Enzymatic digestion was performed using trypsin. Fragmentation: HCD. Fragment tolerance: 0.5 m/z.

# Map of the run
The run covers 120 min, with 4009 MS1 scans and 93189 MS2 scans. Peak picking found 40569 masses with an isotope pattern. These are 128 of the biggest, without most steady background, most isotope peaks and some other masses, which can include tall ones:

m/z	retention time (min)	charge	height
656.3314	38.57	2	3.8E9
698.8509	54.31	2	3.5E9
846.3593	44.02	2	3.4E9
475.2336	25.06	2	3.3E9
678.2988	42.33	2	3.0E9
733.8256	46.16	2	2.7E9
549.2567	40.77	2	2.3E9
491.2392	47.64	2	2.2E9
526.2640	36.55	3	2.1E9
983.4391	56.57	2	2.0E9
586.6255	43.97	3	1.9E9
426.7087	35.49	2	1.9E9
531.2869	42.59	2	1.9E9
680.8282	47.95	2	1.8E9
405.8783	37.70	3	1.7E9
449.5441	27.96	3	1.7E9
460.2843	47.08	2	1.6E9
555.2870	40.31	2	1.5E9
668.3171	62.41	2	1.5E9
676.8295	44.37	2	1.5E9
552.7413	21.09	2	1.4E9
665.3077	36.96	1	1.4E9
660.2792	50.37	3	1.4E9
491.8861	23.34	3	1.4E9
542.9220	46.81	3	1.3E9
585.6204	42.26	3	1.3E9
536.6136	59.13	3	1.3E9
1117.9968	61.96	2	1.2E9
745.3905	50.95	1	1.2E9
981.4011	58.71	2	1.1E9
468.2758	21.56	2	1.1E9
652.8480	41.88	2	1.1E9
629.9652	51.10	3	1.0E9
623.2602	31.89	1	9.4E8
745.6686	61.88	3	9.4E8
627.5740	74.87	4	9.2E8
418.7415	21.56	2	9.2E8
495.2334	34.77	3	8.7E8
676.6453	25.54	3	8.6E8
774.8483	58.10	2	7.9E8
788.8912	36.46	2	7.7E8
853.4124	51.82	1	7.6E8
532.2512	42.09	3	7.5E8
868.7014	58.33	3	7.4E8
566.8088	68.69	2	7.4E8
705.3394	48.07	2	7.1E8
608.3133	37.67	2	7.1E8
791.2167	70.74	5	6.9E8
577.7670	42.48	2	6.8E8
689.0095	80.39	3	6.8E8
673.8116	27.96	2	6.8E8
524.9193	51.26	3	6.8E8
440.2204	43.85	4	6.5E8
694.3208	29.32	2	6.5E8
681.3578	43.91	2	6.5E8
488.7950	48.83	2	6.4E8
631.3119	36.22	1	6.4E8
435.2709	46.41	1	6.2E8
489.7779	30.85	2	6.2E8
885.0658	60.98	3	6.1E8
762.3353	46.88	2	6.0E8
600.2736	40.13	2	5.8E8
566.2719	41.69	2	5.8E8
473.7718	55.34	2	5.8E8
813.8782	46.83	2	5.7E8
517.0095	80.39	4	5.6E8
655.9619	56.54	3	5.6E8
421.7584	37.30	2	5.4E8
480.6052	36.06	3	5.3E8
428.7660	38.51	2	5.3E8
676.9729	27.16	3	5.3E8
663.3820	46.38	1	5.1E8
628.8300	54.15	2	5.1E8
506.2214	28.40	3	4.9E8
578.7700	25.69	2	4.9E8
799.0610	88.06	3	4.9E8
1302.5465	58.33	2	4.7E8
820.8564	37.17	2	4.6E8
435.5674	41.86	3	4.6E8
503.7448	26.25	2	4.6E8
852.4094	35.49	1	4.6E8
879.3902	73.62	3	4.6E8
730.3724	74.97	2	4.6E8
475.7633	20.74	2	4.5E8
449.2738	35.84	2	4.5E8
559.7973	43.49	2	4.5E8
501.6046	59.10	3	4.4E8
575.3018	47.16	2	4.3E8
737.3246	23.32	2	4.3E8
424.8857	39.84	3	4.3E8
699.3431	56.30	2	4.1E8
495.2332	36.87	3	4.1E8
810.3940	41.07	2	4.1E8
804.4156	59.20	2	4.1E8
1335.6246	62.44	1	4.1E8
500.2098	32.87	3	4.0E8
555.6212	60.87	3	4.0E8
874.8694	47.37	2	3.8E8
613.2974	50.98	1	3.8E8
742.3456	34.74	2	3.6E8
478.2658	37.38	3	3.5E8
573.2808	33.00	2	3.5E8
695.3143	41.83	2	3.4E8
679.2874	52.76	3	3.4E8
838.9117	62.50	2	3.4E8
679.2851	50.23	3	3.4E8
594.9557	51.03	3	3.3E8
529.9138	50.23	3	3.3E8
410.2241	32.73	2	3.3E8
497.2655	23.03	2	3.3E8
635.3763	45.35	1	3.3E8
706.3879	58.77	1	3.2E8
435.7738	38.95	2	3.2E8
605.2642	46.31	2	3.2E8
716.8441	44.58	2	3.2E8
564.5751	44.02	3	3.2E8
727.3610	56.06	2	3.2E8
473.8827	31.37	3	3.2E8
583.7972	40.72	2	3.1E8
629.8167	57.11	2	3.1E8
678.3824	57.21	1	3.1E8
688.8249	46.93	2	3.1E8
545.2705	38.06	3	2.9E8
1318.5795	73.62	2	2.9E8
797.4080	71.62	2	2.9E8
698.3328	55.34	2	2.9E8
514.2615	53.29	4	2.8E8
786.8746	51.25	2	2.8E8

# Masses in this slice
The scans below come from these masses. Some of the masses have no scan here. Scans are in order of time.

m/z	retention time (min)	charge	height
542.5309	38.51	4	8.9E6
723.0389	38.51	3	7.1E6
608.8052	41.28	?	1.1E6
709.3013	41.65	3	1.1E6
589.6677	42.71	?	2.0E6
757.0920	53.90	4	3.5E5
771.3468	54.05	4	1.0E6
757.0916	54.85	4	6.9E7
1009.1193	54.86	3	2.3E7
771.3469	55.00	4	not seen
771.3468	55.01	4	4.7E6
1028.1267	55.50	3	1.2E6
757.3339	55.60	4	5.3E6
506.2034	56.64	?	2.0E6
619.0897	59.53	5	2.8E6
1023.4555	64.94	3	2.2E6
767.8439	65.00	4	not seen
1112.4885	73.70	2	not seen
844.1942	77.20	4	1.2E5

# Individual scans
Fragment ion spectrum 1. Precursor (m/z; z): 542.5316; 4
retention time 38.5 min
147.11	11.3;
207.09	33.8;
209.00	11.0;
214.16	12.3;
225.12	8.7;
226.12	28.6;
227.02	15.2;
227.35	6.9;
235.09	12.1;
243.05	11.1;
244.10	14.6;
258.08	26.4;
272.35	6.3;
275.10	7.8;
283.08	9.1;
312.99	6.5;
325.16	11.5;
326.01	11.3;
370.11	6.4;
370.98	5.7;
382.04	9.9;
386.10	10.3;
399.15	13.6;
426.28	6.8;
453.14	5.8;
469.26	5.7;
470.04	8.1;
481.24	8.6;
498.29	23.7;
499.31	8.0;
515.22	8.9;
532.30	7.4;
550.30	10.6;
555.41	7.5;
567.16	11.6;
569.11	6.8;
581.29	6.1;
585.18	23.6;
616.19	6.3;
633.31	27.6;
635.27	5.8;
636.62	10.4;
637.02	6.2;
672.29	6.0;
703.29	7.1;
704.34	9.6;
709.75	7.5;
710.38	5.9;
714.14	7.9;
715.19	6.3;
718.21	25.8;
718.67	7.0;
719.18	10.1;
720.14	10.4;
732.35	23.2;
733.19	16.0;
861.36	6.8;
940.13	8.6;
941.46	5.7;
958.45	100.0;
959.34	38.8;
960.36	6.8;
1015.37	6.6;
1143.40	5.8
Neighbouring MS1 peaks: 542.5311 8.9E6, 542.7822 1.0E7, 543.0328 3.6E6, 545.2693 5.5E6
Peak identities: 147.11 [y1] | 275.10 [y2] | 633.31 [y5] | 861.36 [y7] | 958.45 [y8] | 637.02 [y11^2+] | 243.05 [b2] | 399.15 [b4] | 498.29 [b5] | 585.18 [b6] | 258.08 [y2-17] | 386.10 [y3-18] | 515.22 [y4-17] | 616.19 [y5-17] | 941.46 [y8-17] | 225.12 [b2-18] | 226.12 [b2-17] | 325.16 [b3-17] | 481.24 [b5-17] | 704.34 [a7] | 718.21 [y12^2+ or b13^2+] | 732.35 [y6 or b7] | 499.31 [b5 M+1] | 959.34 [y8 M+1]
Candidate: KNVGVSFYADKPEVTQEQK
Probability: 99%
Other candidates: none in contention

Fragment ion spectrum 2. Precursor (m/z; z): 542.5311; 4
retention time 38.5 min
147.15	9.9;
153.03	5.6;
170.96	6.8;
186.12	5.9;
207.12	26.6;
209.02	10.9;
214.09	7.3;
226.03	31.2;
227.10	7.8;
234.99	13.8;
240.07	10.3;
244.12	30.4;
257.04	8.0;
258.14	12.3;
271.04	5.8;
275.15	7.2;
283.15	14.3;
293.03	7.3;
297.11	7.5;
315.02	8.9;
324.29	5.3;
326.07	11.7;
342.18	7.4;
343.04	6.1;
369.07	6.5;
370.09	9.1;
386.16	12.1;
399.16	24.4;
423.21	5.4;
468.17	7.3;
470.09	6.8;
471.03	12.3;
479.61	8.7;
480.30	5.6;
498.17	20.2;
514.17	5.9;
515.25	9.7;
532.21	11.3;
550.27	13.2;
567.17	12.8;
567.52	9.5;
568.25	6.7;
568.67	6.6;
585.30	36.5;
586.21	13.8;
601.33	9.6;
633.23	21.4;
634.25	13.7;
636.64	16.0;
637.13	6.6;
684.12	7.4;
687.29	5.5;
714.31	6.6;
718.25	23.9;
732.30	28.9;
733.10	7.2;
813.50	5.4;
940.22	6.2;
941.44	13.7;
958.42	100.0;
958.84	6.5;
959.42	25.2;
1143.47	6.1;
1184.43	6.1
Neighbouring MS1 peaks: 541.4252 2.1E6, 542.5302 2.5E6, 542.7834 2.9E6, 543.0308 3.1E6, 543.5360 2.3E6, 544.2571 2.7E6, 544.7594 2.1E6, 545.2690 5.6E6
The same precursor as scan 1 and at about the same time. The peaks in common include scan 1's b4, b5, b6, y1, y2, y5 and y8.
Peak identities: 147.15 [y1] | 275.15 [y2] | 532.21 [y4] | 633.23 [y5] | 958.42 [y8] | 601.33 [y10^2+] | 342.18 [b3] | 399.16 [b4] | 498.17 [b5] | 585.30 [b6] | 293.03 [b6^2+] | 257.04 [y2-18] | 386.16 [y3-18] | 514.17 [y4-18] | 515.25 [y4-17] | 941.44 [y8-17] | 226.03 [b2-17] | 567.17 [b6-18] | 718.25 [y12^2+ or b13^2+] | 732.30 [y6 or b7] | 586.21 [b6 M+1]
Candidate: KNVGVSFYADKPEVTQEQK
Probability: 99%
Other candidates: none in contention

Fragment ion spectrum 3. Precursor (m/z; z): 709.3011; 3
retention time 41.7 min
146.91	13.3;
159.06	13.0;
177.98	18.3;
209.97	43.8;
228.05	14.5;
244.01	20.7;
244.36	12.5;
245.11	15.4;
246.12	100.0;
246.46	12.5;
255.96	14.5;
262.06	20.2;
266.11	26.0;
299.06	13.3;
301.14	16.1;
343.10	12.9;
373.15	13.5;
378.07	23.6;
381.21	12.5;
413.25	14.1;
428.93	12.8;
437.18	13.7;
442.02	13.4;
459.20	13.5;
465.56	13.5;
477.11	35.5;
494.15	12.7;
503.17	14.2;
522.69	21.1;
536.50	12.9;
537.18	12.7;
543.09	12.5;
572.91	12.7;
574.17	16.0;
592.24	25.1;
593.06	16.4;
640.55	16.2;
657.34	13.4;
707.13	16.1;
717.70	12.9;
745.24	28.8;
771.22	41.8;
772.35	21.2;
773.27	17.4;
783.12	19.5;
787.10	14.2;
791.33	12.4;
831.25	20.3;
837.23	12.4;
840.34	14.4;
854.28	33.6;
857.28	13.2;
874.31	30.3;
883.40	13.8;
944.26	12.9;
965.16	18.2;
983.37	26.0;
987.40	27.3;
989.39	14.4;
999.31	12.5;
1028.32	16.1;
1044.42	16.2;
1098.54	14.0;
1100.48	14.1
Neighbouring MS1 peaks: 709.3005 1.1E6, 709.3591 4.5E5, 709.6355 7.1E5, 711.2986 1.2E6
Peak identities: 262.06 [y2] | 477.11 [y4] | 592.24 [y5] | 707.13 [y6] | 854.28 [y7] | 983.37 [y8] | 1044.42 [b9] | 522.69 [b9^2+] | 373.15 [y3-17] | 459.20 [y4-18] | 574.17 [y5-18] | 837.23 [y7-17] | 246.12 [a2] | 146.91 [y1 or a1]
Candidate: [Carbamyl]-MVNNGHSFNVEFDDSQDK
Probability: 80%
Other candidates: none in contention

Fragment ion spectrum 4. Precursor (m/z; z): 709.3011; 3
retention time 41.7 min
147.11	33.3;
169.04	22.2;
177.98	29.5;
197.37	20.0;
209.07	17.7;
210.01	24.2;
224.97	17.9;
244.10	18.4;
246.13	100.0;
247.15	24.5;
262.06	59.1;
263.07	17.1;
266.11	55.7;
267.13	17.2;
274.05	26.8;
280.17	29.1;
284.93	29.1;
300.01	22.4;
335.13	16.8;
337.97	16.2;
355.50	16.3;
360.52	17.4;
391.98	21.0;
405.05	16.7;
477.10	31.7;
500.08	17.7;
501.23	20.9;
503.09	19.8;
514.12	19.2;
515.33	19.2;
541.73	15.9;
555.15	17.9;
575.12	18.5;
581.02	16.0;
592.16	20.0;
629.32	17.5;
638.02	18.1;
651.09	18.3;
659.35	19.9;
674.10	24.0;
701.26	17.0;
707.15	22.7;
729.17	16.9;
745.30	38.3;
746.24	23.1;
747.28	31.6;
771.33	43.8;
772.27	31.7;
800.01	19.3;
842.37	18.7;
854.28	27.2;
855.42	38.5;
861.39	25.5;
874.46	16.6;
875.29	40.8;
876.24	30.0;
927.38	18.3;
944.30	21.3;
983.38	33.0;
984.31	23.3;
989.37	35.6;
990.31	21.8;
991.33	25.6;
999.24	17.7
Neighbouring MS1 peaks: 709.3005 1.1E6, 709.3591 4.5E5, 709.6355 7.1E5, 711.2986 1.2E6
Peak identities: 147.11 [y1] | 262.06 [y2] | 477.10 [y4] | 592.16 [y5] | 707.15 [y6] | 854.28 [y7] | 983.38 [y8] | 541.73 [y9^2+] | 274.05 [b2] | 244.10 [y2-18] | 575.12 [y5-17] | 701.26 [b12-18^2+] | 246.13 [a2] | 984.31 [y8 M+1]
Candidate: [Carbamyl]-MVNNGHSFNVEFDDSQDK
Probability: 85%
Other candidates: none in contention

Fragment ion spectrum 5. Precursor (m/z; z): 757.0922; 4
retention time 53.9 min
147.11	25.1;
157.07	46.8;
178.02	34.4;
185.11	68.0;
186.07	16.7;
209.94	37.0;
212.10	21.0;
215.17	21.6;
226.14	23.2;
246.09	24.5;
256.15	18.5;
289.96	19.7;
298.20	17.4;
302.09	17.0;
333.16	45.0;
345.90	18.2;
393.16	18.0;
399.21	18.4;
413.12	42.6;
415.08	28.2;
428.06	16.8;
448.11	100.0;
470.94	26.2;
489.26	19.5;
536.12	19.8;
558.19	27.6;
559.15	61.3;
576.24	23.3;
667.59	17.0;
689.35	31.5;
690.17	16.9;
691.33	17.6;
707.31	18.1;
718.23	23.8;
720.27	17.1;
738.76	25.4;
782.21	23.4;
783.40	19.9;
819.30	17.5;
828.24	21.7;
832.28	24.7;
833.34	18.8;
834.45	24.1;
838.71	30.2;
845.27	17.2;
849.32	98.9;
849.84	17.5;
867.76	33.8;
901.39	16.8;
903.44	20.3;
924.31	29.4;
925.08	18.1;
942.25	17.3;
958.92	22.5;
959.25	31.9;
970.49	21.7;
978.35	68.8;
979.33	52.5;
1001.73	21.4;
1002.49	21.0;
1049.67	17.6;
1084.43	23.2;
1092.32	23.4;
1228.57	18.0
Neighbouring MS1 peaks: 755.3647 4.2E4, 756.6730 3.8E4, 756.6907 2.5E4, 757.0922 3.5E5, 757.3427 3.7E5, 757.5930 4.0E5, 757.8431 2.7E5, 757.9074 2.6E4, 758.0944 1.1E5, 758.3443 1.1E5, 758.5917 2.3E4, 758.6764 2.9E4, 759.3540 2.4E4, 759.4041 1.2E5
Peak identities: 147.11 [y1] | 333.16 [y3] | 448.11 [y4] | 576.24 [y5] | 689.35 [y6] | 849.32 [y7] | 978.35 [y8] | 819.30 [y14^2+] | 185.11 [b2] | 298.20 [b3] | 413.12 [b4] | 720.27 [b7] | 970.49 [b9] | 1228.57 [b11] | 867.76 [b15^2+] | 924.31 [b16^2+] | 558.19 [y5-18] | 832.28 [y7-17] | 958.92 [b17-18^2+] | 157.07 [a2] | 838.71 [b14^2+ or y21^3+] | 690.17 [y6 M+1] | 979.33 [y8 M+1]
Candidate: LALDVAHIHEEC[Carbamidomethyl]C[Carbamidomethyl]QGNSLEC[Carbamidomethyl]LQDGEK
Probability: 99%
Other candidates: none in contention

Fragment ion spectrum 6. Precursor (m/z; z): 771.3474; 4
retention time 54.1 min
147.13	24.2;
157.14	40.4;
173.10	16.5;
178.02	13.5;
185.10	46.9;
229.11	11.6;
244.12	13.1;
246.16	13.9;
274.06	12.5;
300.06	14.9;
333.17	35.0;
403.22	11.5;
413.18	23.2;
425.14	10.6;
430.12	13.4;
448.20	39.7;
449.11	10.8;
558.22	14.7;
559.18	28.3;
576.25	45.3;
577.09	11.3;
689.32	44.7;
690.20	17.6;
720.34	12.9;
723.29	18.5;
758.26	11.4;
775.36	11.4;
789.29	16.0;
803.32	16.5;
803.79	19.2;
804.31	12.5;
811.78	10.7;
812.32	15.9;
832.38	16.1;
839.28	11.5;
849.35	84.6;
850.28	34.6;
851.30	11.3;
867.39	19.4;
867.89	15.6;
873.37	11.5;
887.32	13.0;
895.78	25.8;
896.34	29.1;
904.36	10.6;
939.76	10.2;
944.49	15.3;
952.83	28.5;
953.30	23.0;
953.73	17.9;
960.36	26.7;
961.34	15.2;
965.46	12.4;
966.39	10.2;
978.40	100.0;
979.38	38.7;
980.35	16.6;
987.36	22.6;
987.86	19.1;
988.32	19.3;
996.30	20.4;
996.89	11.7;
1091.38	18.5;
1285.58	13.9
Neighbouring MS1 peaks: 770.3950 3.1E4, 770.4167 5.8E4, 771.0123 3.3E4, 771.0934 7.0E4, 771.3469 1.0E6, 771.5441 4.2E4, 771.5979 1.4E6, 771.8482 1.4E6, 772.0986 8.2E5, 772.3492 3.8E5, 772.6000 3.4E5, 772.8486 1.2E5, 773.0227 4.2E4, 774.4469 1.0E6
Peak identities: 147.13 [y1] | 333.17 [y3] | 448.20 [y4] | 576.25 [y5] | 689.32 [y6] | 849.35 [y7] | 425.14 [y7^2+] | 978.40 [y8] | 1091.38 [y9] | 185.10 [b2] | 413.18 [b4] | 720.34 [b7] | 1285.58 [b11] | 723.29 [b12^2+] | 803.79 [b13^2+] | 867.39 [b14^2+] | 896.34 [b15^2+] | 952.83 [b16^2+] | 996.30 [b17^2+] | 558.22 [y5-18] | 559.18 [y5-17] | 832.38 [y7-17] | 960.36 [y8-18] | 157.14 [a2] | 449.11 [y4 M+1] | 577.09 [y5 M+1] | 690.20 [y6 M+1] | 850.28 [y7 M+1] | 979.38 [y8 M+1]
Candidate: LALDVAHIH[Carbamidomethyl]EEC[Carbamidomethyl]C[Carbamidomethyl]QGNSLEC[Carbamidomethyl]LQDGEK
Probability: 30%
Other candidates: LALDVAH[Carbamidomethyl]IHEEC[Carbamidomethyl]C[Carbamidomethyl]QGNSLEC[Carbamidomethyl]LQDGEK, 15%; LALDVAHIHE[Carbamidomethyl]EC[Carbamidomethyl]C[Carbamidomethyl]QGNSLEC[Carbamidomethyl]LQDGEK, 15%; LALDVAHIHEE[Carbamidomethyl]C[Carbamidomethyl]C[Carbamidomethyl]QGNSLEC[Carbamidomethyl]LQDGEK, 15%

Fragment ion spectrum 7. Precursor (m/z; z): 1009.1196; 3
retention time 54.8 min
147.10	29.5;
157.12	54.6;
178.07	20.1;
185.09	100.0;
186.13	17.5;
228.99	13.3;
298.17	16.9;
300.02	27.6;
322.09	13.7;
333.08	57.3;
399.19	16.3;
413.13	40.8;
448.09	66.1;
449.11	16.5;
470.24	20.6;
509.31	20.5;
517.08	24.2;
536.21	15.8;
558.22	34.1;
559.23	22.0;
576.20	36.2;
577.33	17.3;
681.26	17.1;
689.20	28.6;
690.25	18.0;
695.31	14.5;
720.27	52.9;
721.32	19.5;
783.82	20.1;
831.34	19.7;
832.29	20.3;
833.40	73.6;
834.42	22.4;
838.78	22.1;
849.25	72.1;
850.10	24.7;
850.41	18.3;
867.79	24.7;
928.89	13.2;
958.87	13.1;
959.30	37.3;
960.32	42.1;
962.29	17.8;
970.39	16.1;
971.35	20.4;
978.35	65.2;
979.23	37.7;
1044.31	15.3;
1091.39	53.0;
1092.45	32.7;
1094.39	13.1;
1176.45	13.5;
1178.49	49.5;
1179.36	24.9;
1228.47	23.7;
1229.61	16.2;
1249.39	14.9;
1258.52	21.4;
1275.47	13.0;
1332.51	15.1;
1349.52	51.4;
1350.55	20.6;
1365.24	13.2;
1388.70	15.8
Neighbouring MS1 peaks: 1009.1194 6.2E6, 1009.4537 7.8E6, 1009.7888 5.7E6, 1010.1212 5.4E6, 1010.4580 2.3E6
The same neutral mass as scan 5, at another charge. Shared peaks include that scan's b15^2+, y1, y3, y4, y5, y6, y7 and y8.
Peak identities: 147.10 [y1] | 333.08 [y3] | 448.09 [y4] | 576.20 [y5] | 689.20 [y6] | 849.25 [y7] | 978.35 [y8] | 1091.39 [y9] | 1178.49 [y10] | 1349.52 [y12] | 971.35 [y25^3+] | 185.09 [b2] | 298.17 [b3] | 413.13 [b4] | 720.27 [b7] | 833.40 [b8] | 970.39 [b9] | 1228.47 [b11] | 1388.70 [b12] | 517.08 [b13^3+] | 867.79 [b15^2+] | 831.34 [y7-18] | 832.29 [y7-17] | 1275.47 [y11-17] | 1332.51 [y12-17] | 958.87 [b17-18^2+] | 157.12 [a2] | 838.78 [b14^2+ or y21^3+] | 960.32 [b25^3+ or y8-18] | 449.11 [y4 M+1] | 577.33 [y5 M+1] | 721.32 [b7 M+1] | 834.42 [b8 M+1] | 850.10 [y7 M+1] | 979.23 [y8 M+1] | 1092.45 [y9 M+1] | 1179.36 [y10 M+1] | 1229.61 [b11 M+1] | 1350.55 [y12 M+1]
Candidate: LALDVAHIHEEC[Carbamidomethyl]C[Carbamidomethyl]QGNSLEC[Carbamidomethyl]LQDGEK
Probability: 99%
Other candidates: none in contention

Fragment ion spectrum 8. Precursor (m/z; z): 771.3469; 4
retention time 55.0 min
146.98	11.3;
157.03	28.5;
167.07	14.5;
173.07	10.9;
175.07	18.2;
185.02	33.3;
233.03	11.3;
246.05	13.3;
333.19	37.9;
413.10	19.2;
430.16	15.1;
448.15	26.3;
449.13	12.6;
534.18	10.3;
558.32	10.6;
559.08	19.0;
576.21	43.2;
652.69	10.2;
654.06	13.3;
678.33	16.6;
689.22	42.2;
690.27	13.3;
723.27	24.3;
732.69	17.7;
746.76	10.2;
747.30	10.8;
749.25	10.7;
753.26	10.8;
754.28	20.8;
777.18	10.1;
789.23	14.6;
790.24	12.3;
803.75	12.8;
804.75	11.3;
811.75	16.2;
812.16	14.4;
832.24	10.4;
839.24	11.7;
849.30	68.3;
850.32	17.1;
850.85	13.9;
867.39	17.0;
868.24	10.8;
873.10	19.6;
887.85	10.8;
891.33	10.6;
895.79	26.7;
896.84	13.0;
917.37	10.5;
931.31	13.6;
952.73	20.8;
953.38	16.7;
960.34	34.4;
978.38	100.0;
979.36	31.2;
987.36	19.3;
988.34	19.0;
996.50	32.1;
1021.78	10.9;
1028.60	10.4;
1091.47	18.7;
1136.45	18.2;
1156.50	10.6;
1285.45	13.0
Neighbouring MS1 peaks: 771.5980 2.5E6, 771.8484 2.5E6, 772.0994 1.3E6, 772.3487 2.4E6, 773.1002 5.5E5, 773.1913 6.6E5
Peak identities: 146.98 [y1] | 333.19 [y3] | 448.15 [y4] | 576.21 [y5] | 689.22 [y6] | 849.30 [y7] | 978.38 [y8] | 1091.47 [y9] | 1028.60 [y17^2+] | 185.02 [b2] | 413.10 [b4] | 1156.50 [b10] | 723.27 [b12^2+] | 867.39 [b14^2+] | 895.79 [b15^2+] | 952.73 [b16^2+] | 996.50 [b17^2+] | 430.16 [y4-18] | 960.34 [y8-18] | 987.36 [b17-18^2+] | 157.03 [a2] | 167.07 [b2-18 or y3^2+] | 690.27 [y6 M+1] | 850.32 [y7 M+1] | 979.36 [y8 M+1]
Candidate: LALDVAH[Carbamidomethyl]IHEEC[Carbamidomethyl]C[Carbamidomethyl]QGNSLEC[Carbamidomethyl]LQDGEK
Probability: 40%
Other candidates: LALDVAHIH[Carbamidomethyl]EEC[Carbamidomethyl]C[Carbamidomethyl]QGNSLEC[Carbamidomethyl]LQDGEK, 20%; LALDVAHIHE[Carbamidomethyl]EC[Carbamidomethyl]C[Carbamidomethyl]QGNSLEC[Carbamidomethyl]LQDGEK, 5%

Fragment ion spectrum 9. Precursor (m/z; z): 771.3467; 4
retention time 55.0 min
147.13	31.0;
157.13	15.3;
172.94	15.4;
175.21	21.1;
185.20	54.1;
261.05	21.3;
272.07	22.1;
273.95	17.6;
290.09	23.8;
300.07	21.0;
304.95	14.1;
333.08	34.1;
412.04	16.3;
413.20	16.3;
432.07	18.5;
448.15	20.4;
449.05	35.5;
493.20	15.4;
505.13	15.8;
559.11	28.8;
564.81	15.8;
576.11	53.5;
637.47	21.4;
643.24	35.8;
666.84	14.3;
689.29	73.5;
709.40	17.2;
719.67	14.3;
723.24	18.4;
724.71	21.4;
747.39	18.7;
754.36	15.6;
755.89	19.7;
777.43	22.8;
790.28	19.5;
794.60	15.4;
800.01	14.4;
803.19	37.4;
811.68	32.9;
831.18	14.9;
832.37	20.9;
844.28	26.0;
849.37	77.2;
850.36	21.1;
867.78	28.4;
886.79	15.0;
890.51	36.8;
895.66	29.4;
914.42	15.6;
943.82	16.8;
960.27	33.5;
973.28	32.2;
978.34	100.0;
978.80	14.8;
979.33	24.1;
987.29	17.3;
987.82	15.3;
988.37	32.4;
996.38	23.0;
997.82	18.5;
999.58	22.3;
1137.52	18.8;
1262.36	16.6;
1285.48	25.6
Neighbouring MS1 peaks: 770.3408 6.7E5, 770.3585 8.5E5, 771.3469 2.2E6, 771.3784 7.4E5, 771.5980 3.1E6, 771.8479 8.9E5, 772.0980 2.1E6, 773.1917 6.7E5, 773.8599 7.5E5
Compared with scan 5, this peptide measures about 57.02 Da heavier. The peaks in common include that scan's b4, y1, y3, y4, y5, y6, y7 and y8. Moved by the same mass: that scan's b7 to 777.43.
Peak identities: 147.13 [y1] | 333.08 [y3] | 448.15 [y4] | 576.11 [y5] | 689.29 [y6] | 849.37 [y7] | 978.34 [y8] | 185.20 [b2] | 413.20 [b4] | 777.43 [b7] | 890.51 [b8] | 643.24 [b11^2+] | 723.24 [b12^2+] | 803.19 [b13^2+] | 996.38 [b17^2+] | 157.13 [a2] | 999.58 [a9] | 850.36 [y7 M+1]
Candidate: LALDVAH[Carbamidomethyl]IHEEC[Carbamidomethyl]C[Carbamidomethyl]QGNSLEC[Carbamidomethyl]LQDGEK
Probability: 60%
Other candidates: LALDVAHIH[Carbamidomethyl]EEC[Carbamidomethyl]C[Carbamidomethyl]QGNSLEC[Carbamidomethyl]LQDGEK, 5%

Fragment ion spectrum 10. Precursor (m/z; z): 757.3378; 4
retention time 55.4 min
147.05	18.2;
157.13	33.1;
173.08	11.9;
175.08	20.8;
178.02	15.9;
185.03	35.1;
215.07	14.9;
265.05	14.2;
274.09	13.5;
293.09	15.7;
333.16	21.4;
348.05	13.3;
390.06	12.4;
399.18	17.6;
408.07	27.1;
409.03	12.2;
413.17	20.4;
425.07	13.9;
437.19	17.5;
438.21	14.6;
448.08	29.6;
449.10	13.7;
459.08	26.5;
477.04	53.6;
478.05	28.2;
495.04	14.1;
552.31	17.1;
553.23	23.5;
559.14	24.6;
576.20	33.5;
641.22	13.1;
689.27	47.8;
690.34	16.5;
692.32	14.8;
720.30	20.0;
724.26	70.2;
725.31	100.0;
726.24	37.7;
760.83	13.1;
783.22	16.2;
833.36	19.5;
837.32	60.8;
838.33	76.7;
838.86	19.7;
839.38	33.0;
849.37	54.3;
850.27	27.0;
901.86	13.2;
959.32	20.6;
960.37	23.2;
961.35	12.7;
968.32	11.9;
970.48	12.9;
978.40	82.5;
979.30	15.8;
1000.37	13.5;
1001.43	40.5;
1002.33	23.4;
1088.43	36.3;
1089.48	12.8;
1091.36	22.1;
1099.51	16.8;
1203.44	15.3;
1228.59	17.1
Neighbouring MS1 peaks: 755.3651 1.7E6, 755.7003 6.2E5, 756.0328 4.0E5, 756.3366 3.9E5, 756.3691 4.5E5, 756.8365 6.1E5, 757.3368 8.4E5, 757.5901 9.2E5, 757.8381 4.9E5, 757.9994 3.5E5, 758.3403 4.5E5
Relative to scan 5, this peptide measures about 0.98 Da heavier. Recurring here: that scan's b11, y1, y3, y4, y5, y6, y7 and y8.
Peak identities: 147.05 [y1] | 333.16 [y3] | 448.08 [y4] | 576.20 [y5] | 689.27 [y6] | 849.37 [y7] | 978.40 [y8] | 1091.36 [y9] | 185.03 [b2] | 413.17 [b4] | 720.30 [b7] | 833.36 [b8] | 970.48 [b9] | 1099.51 [b10] | 1228.59 [b11] | 838.86 [b14^2+] | 968.32 [b17^2+] | 559.14 [y5-17] | 960.37 [y8-18] | 959.32 [b17-18^2+] | 157.13 [a2] | 692.32 [a7] | 690.34 [y6 M+1] | 850.27 [y7 M+1] | 979.30 [y8 M+1]
Candidate: LALDVAHIHEEC[Carbamidomethyl]C[Carbamidomethyl]QGN[Deamidated]SLEC[Carbamidomethyl]LQDGEK
Probability: 55%
Other candidates: LALDVAHIHEEC[Carbamidomethyl]C[Carbamidomethyl]Q[Deamidated]GNSLEC[Carbamidomethyl]LQDGEK, 40%

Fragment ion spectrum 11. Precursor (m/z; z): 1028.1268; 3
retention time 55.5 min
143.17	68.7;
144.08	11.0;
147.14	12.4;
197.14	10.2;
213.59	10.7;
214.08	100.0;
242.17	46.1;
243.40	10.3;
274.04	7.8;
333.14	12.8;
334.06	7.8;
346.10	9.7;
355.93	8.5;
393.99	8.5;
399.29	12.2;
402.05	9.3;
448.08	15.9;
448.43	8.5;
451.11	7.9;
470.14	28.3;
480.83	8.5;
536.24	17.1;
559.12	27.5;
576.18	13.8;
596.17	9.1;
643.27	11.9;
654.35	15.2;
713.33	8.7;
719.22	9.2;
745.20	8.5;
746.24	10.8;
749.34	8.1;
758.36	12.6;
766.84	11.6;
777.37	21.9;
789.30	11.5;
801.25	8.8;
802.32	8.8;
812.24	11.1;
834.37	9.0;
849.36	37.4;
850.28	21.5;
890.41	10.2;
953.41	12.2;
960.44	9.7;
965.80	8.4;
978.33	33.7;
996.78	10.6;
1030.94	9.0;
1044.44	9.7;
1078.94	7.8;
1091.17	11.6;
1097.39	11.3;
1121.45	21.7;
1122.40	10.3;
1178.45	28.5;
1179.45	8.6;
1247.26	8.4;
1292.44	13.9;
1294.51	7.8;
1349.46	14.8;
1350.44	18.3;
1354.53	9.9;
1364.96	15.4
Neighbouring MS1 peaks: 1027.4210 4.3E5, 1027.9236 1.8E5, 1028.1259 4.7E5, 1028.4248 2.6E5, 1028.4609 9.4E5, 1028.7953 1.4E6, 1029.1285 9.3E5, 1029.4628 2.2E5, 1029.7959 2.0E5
Relative to scan 5, the neutral mass is about 57.02 Da heavier. Shared peaks include scan 5's y1, y3, y4, y5, y7 and y8. Moved by the same mass: that scan's b2 to 242.17, b4 to 470.14, b7 to 777.37.
Peak identities: 147.14 [y1] | 333.14 [y3] | 448.08 [y4] | 576.18 [y5] | 849.36 [y7] | 978.33 [y8] | 1178.45 [y10] | 1292.44 [y11] | 1349.46 [y12] | 1097.39 [y18^2+] | 1364.96 [y23^2+] | 242.17 [b2] | 470.14 [b4] | 777.37 [b7] | 890.41 [b8] | 643.27 [b11^2+] | 996.78 [b17^2+] | 559.12 [y5-17] | 143.17 [a1] | 214.08 [a2] | 749.34 [a7] | 850.28 [y7 M+1] | 1179.45 [y10 M+1]
Candidate: [Carbamidomethyl]-LALDVAHIHEEC[Carbamidomethyl]C[Carbamidomethyl]QGNSLEC[Carbamidomethyl]LQDGEK
Probability: 60%
Other candidates: none in contention

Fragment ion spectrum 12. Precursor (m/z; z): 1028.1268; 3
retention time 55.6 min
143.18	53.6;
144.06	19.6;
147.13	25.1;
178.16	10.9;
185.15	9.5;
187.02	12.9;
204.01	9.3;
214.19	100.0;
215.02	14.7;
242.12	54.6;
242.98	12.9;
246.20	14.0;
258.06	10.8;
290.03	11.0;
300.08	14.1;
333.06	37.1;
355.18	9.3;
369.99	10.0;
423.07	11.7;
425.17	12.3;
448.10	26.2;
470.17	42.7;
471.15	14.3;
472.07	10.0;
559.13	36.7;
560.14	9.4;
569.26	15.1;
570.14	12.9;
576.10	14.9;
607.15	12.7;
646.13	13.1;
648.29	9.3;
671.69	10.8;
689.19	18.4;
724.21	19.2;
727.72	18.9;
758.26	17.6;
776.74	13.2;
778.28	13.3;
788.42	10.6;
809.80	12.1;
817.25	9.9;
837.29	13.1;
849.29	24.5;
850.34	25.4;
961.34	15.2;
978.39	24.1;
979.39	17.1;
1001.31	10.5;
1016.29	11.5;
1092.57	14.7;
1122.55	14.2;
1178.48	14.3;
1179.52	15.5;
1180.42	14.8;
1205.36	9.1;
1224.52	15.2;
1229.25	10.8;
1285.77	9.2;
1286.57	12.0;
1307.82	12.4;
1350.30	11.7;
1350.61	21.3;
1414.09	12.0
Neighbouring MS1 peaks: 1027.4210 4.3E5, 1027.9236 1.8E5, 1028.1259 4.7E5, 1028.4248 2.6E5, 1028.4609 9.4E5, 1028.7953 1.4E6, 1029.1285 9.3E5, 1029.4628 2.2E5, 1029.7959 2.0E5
Against scan 5, this peptide measures about 57.02 Da heavier. Recurring here: scan 5's y1, y3, y4, y5, y6, y7 and y8. Shifted by that mass: that scan's b2 to 242.12, b3 to 355.18, b4 to 470.17.
Peak identities: 147.13 [y1] | 333.06 [y3] | 448.10 [y4] | 576.10 [y5] | 689.19 [y6] | 849.29 [y7] | 425.17 [y7^2+] | 978.39 [y8] | 1178.48 [y10] | 242.12 [b2] | 355.18 [b3] | 470.17 [b4] | 569.26 [b5] | 258.06 [y2-18] | 559.13 [y5-17] | 961.34 [y8-17] | 143.18 [a1] | 214.19 [a2] | 471.15 [b4 M+1] | 560.14 [y5-17 M+1] | 979.39 [y8 M+1]
Candidate: [Carbamidomethyl]-LALDVAHIHEEC[Carbamidomethyl]C[Carbamidomethyl]QGNSLEC[Carbamidomethyl]LQDGEK
Probability: 70%
Other candidates: none in contention

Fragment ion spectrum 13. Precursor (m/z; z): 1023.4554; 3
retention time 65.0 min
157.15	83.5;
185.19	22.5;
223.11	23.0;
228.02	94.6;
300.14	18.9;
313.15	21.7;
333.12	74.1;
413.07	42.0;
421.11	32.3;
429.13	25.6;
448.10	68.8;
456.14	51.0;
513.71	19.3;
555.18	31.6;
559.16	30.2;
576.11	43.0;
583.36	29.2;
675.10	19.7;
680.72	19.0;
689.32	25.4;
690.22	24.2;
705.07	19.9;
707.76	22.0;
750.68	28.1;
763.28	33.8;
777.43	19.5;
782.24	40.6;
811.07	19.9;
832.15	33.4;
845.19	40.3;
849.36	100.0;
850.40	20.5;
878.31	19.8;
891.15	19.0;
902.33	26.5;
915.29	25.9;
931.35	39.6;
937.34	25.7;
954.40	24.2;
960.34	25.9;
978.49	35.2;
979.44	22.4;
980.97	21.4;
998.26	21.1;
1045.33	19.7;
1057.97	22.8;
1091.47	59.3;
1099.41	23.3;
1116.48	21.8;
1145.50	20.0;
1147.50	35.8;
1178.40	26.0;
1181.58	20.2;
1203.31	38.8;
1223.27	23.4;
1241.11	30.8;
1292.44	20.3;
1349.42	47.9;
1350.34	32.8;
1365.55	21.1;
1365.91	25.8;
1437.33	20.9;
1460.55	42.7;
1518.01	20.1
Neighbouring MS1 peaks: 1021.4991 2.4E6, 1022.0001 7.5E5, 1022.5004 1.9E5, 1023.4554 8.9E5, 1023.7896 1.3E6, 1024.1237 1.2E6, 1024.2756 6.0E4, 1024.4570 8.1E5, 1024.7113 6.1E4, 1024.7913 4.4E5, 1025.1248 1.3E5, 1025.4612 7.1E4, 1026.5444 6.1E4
Compared with scan 5, the neutral mass is about 43.00 Da heavier. The peaks in common include scan 5's y3, y4, y5, y6, y7 and y8. Shifted by that mass: scan 5's b2 to 228.02, b4 to 456.14, b7 to 763.28.
Peak identities: 333.12 [y3] | 448.10 [y4] | 576.11 [y5] | 689.32 [y6] | 849.36 [y7] | 978.49 [y8] | 1091.47 [y9] | 1178.40 [y10] | 1292.44 [y11] | 1349.42 [y12] | 157.15 [b1] | 228.02 [b2] | 456.14 [b4] | 555.18 [b5] | 763.28 [b7] | 960.34 [y8-18] | 1181.58 [b20-18^2+] | 313.15 [a3] | 937.34 [b16-17^2+ or b16-18^2+] | 850.40 [y7 M+1] | 979.44 [y8 M+1] | 1350.34 [y12 M+1]
Candidate: [Carbamyl]-LALDVAHIHEEC[Carbamidomethyl]C[Carbamidomethyl]QGNSLEC[Carbamidomethyl]LQDGEK
Probability: 80%
Other candidates: none in contention

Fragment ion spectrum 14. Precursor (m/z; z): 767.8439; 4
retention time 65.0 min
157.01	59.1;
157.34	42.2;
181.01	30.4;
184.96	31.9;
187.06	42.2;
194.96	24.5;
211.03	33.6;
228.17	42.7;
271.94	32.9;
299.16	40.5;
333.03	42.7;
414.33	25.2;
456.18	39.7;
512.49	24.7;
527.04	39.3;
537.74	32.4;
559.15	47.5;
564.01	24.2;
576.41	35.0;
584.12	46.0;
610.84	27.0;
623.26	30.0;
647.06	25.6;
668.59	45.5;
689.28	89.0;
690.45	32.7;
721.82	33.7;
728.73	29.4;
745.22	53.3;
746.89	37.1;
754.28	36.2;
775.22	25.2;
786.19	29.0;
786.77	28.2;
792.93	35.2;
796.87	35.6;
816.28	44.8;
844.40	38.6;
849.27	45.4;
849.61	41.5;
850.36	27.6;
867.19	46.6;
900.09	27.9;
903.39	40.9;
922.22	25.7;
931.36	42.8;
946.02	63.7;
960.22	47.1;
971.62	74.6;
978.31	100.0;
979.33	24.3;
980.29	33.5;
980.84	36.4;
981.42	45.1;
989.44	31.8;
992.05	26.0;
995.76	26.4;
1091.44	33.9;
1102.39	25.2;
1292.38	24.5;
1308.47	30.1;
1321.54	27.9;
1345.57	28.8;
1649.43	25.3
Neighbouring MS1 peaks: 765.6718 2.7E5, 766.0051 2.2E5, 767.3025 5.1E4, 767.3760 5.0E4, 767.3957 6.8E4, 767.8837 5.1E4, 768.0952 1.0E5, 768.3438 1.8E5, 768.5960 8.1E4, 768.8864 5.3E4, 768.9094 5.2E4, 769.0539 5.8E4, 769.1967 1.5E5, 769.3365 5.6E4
Peak identities: 333.03 [y3] | 576.41 [y5] | 689.28 [y6] | 849.27 [y7] | 978.31 [y8] | 1091.44 [y9] | 1292.38 [y11] | 647.06 [y11^2+] | 971.62 [y25^3+] | 157.01 [b1] | 228.17 [b2] | 456.18 [b4] | 946.02 [b16^2+] | 989.44 [b17^2+] | 690.45 [y6 M+1] | 979.33 [y8 M+1]
Candidate: [Carbamyl]-LALDVAHIHEEC[Carbamidomethyl]C[Carbamidomethyl]QGNSLEC[Carbamidomethyl]LQDGEK
Probability: 35%
Other candidates: none in contention

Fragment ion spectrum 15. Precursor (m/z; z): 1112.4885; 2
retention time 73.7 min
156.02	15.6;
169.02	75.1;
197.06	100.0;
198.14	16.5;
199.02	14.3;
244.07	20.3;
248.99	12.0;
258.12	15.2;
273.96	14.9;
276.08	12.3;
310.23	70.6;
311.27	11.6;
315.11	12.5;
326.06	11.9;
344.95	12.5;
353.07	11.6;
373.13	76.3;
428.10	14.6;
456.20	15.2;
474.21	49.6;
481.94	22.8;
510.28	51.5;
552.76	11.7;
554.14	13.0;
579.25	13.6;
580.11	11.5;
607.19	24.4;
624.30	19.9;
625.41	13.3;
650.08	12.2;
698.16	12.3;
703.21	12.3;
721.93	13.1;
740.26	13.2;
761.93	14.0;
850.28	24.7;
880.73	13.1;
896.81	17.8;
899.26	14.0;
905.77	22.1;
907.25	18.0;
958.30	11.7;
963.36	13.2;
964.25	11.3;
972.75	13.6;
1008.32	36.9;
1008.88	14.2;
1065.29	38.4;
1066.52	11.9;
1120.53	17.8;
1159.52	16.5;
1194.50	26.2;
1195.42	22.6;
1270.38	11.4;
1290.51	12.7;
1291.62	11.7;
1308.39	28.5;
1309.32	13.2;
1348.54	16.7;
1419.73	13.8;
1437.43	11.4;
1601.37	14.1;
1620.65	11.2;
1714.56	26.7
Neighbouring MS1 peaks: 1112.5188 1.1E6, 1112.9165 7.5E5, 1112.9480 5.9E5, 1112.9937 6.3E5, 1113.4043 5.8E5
Peak identities: 276.08 [y2] | 373.13 [y3] | 474.21 [y4] | 850.28 [y7] | 907.25 [y8] | 1008.32 [y9] | 1065.29 [y10] | 1194.50 [y11] | 1308.39 [y12] | 1437.43 [y13] | 1714.56 [y15] | 197.06 [b2] | 310.23 [b3] | 510.28 [b5] | 624.30 [b6] | 1159.52 [b10] | 258.12 [y2-18] | 456.20 [y4-18] | 1290.51 [y12-18] | 607.19 [b6-17] | 899.26 [b8-17] | 169.02 [a2] | 353.07 [a4] | 1195.42 [y11 M+1] | 1291.62 [y12-18 M+1] | 1309.32 [y12 M+1]
Candidate: PVLAENYENEGTGC[Carbamidomethyl]TDTPEK
Probability: 99%
Other candidates: none in contention

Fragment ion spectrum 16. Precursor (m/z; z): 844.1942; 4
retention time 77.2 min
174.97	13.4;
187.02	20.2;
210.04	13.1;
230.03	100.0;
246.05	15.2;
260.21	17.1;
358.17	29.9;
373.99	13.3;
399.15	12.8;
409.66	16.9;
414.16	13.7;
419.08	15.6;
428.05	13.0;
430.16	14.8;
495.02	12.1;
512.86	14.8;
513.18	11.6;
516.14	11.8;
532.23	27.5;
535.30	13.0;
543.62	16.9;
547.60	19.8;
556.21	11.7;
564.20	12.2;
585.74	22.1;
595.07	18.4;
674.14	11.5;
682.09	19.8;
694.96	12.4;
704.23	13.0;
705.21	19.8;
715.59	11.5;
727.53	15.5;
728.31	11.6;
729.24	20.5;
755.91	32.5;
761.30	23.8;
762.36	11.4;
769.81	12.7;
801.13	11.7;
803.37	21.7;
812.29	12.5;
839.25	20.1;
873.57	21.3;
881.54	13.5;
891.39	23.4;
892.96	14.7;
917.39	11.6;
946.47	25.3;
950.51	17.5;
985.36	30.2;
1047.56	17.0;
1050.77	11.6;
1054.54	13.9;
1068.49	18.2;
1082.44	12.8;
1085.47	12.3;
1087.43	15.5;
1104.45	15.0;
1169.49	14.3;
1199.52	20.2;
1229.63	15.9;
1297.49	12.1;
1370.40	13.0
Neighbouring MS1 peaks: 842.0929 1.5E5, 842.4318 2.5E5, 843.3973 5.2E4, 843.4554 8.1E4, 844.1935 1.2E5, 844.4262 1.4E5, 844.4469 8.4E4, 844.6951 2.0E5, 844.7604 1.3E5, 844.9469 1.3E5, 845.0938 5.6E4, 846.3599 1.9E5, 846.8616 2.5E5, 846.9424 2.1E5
Peak identities: 174.97 [y1] | 419.08 [y3] | 210.04 [y3^2+] | 532.23 [y4] | 704.23 [y6] | 761.30 [y7] | 946.47 [y9] | 1047.56 [y10] | 1104.45 [y11] | 1169.49 [b11] | 755.91 [b14^2+] | 1085.47 [b20^2+] | 812.29 [y16^2+ or b15^2+] | 762.36 [y7 M+1]
Candidate: IKANLLSPFGKNPELQVDFGTGTGQGGDIPFR
Probability: 90%
Other candidates: none in contention

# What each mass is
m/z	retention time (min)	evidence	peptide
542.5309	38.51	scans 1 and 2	KNVGVSFYADKPEVTQEQK
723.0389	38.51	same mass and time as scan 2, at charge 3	KNVGVSFYADKPEVTQEQK
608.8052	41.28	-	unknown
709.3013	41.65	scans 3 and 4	[Carbamyl]-MVNNGHSFNVEFDDSQDK
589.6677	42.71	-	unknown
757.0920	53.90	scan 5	LALDVAHIHEEC[Carbamidomethyl]C[Carbamidomethyl]QGNSLEC[Carbamidomethyl]LQDGEK
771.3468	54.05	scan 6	LALDVAHIH[Carbamidomethyl]EEC[Carbamidomethyl]C[Carbamidomethyl]QGNSLEC[Carbamidomethyl]LQDGEK (only a guess)
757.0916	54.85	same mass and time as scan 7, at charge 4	LALDVAHIHEEC[Carbamidomethyl]C[Carbamidomethyl]QGNSLEC[Carbamidomethyl]LQDGEK
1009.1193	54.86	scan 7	LALDVAHIHEEC[Carbamidomethyl]C[Carbamidomethyl]QGNSLEC[Carbamidomethyl]LQDGEK
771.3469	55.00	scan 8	LALDVAH[Carbamidomethyl]IHEEC[Carbamidomethyl]C[Carbamidomethyl]QGNSLEC[Carbamidomethyl]LQDGEK (only a guess)
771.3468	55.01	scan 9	LALDVAH[Carbamidomethyl]IHEEC[Carbamidomethyl]C[Carbamidomethyl]QGNSLEC[Carbamidomethyl]LQDGEK (uncertain)
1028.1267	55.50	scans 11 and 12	[Carbamidomethyl]-LALDVAHIHEEC[Carbamidomethyl]C[Carbamidomethyl]QGNSLEC[Carbamidomethyl]LQDGEK (uncertain)
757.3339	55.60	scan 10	LALDVAHIHEEC[Carbamidomethyl]C[Carbamidomethyl]QGN[Deamidated]SLEC[Carbamidomethyl]LQDGEK (site uncertain)
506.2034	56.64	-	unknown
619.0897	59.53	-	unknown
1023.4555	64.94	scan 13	[Carbamyl]-LALDVAHIHEEC[Carbamidomethyl]C[Carbamidomethyl]QGNSLEC[Carbamidomethyl]LQDGEK (uncertain)
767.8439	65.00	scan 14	[Carbamyl]-LALDVAHIHEEC[Carbamidomethyl]C[Carbamidomethyl]QGNSLEC[Carbamidomethyl]LQDGEK (only a guess)
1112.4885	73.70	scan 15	PVLAENYENEGTGC[Carbamidomethyl]TDTPEK
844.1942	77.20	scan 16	IKANLLSPFGKNPELQVDFGTGTGQGGDIPFR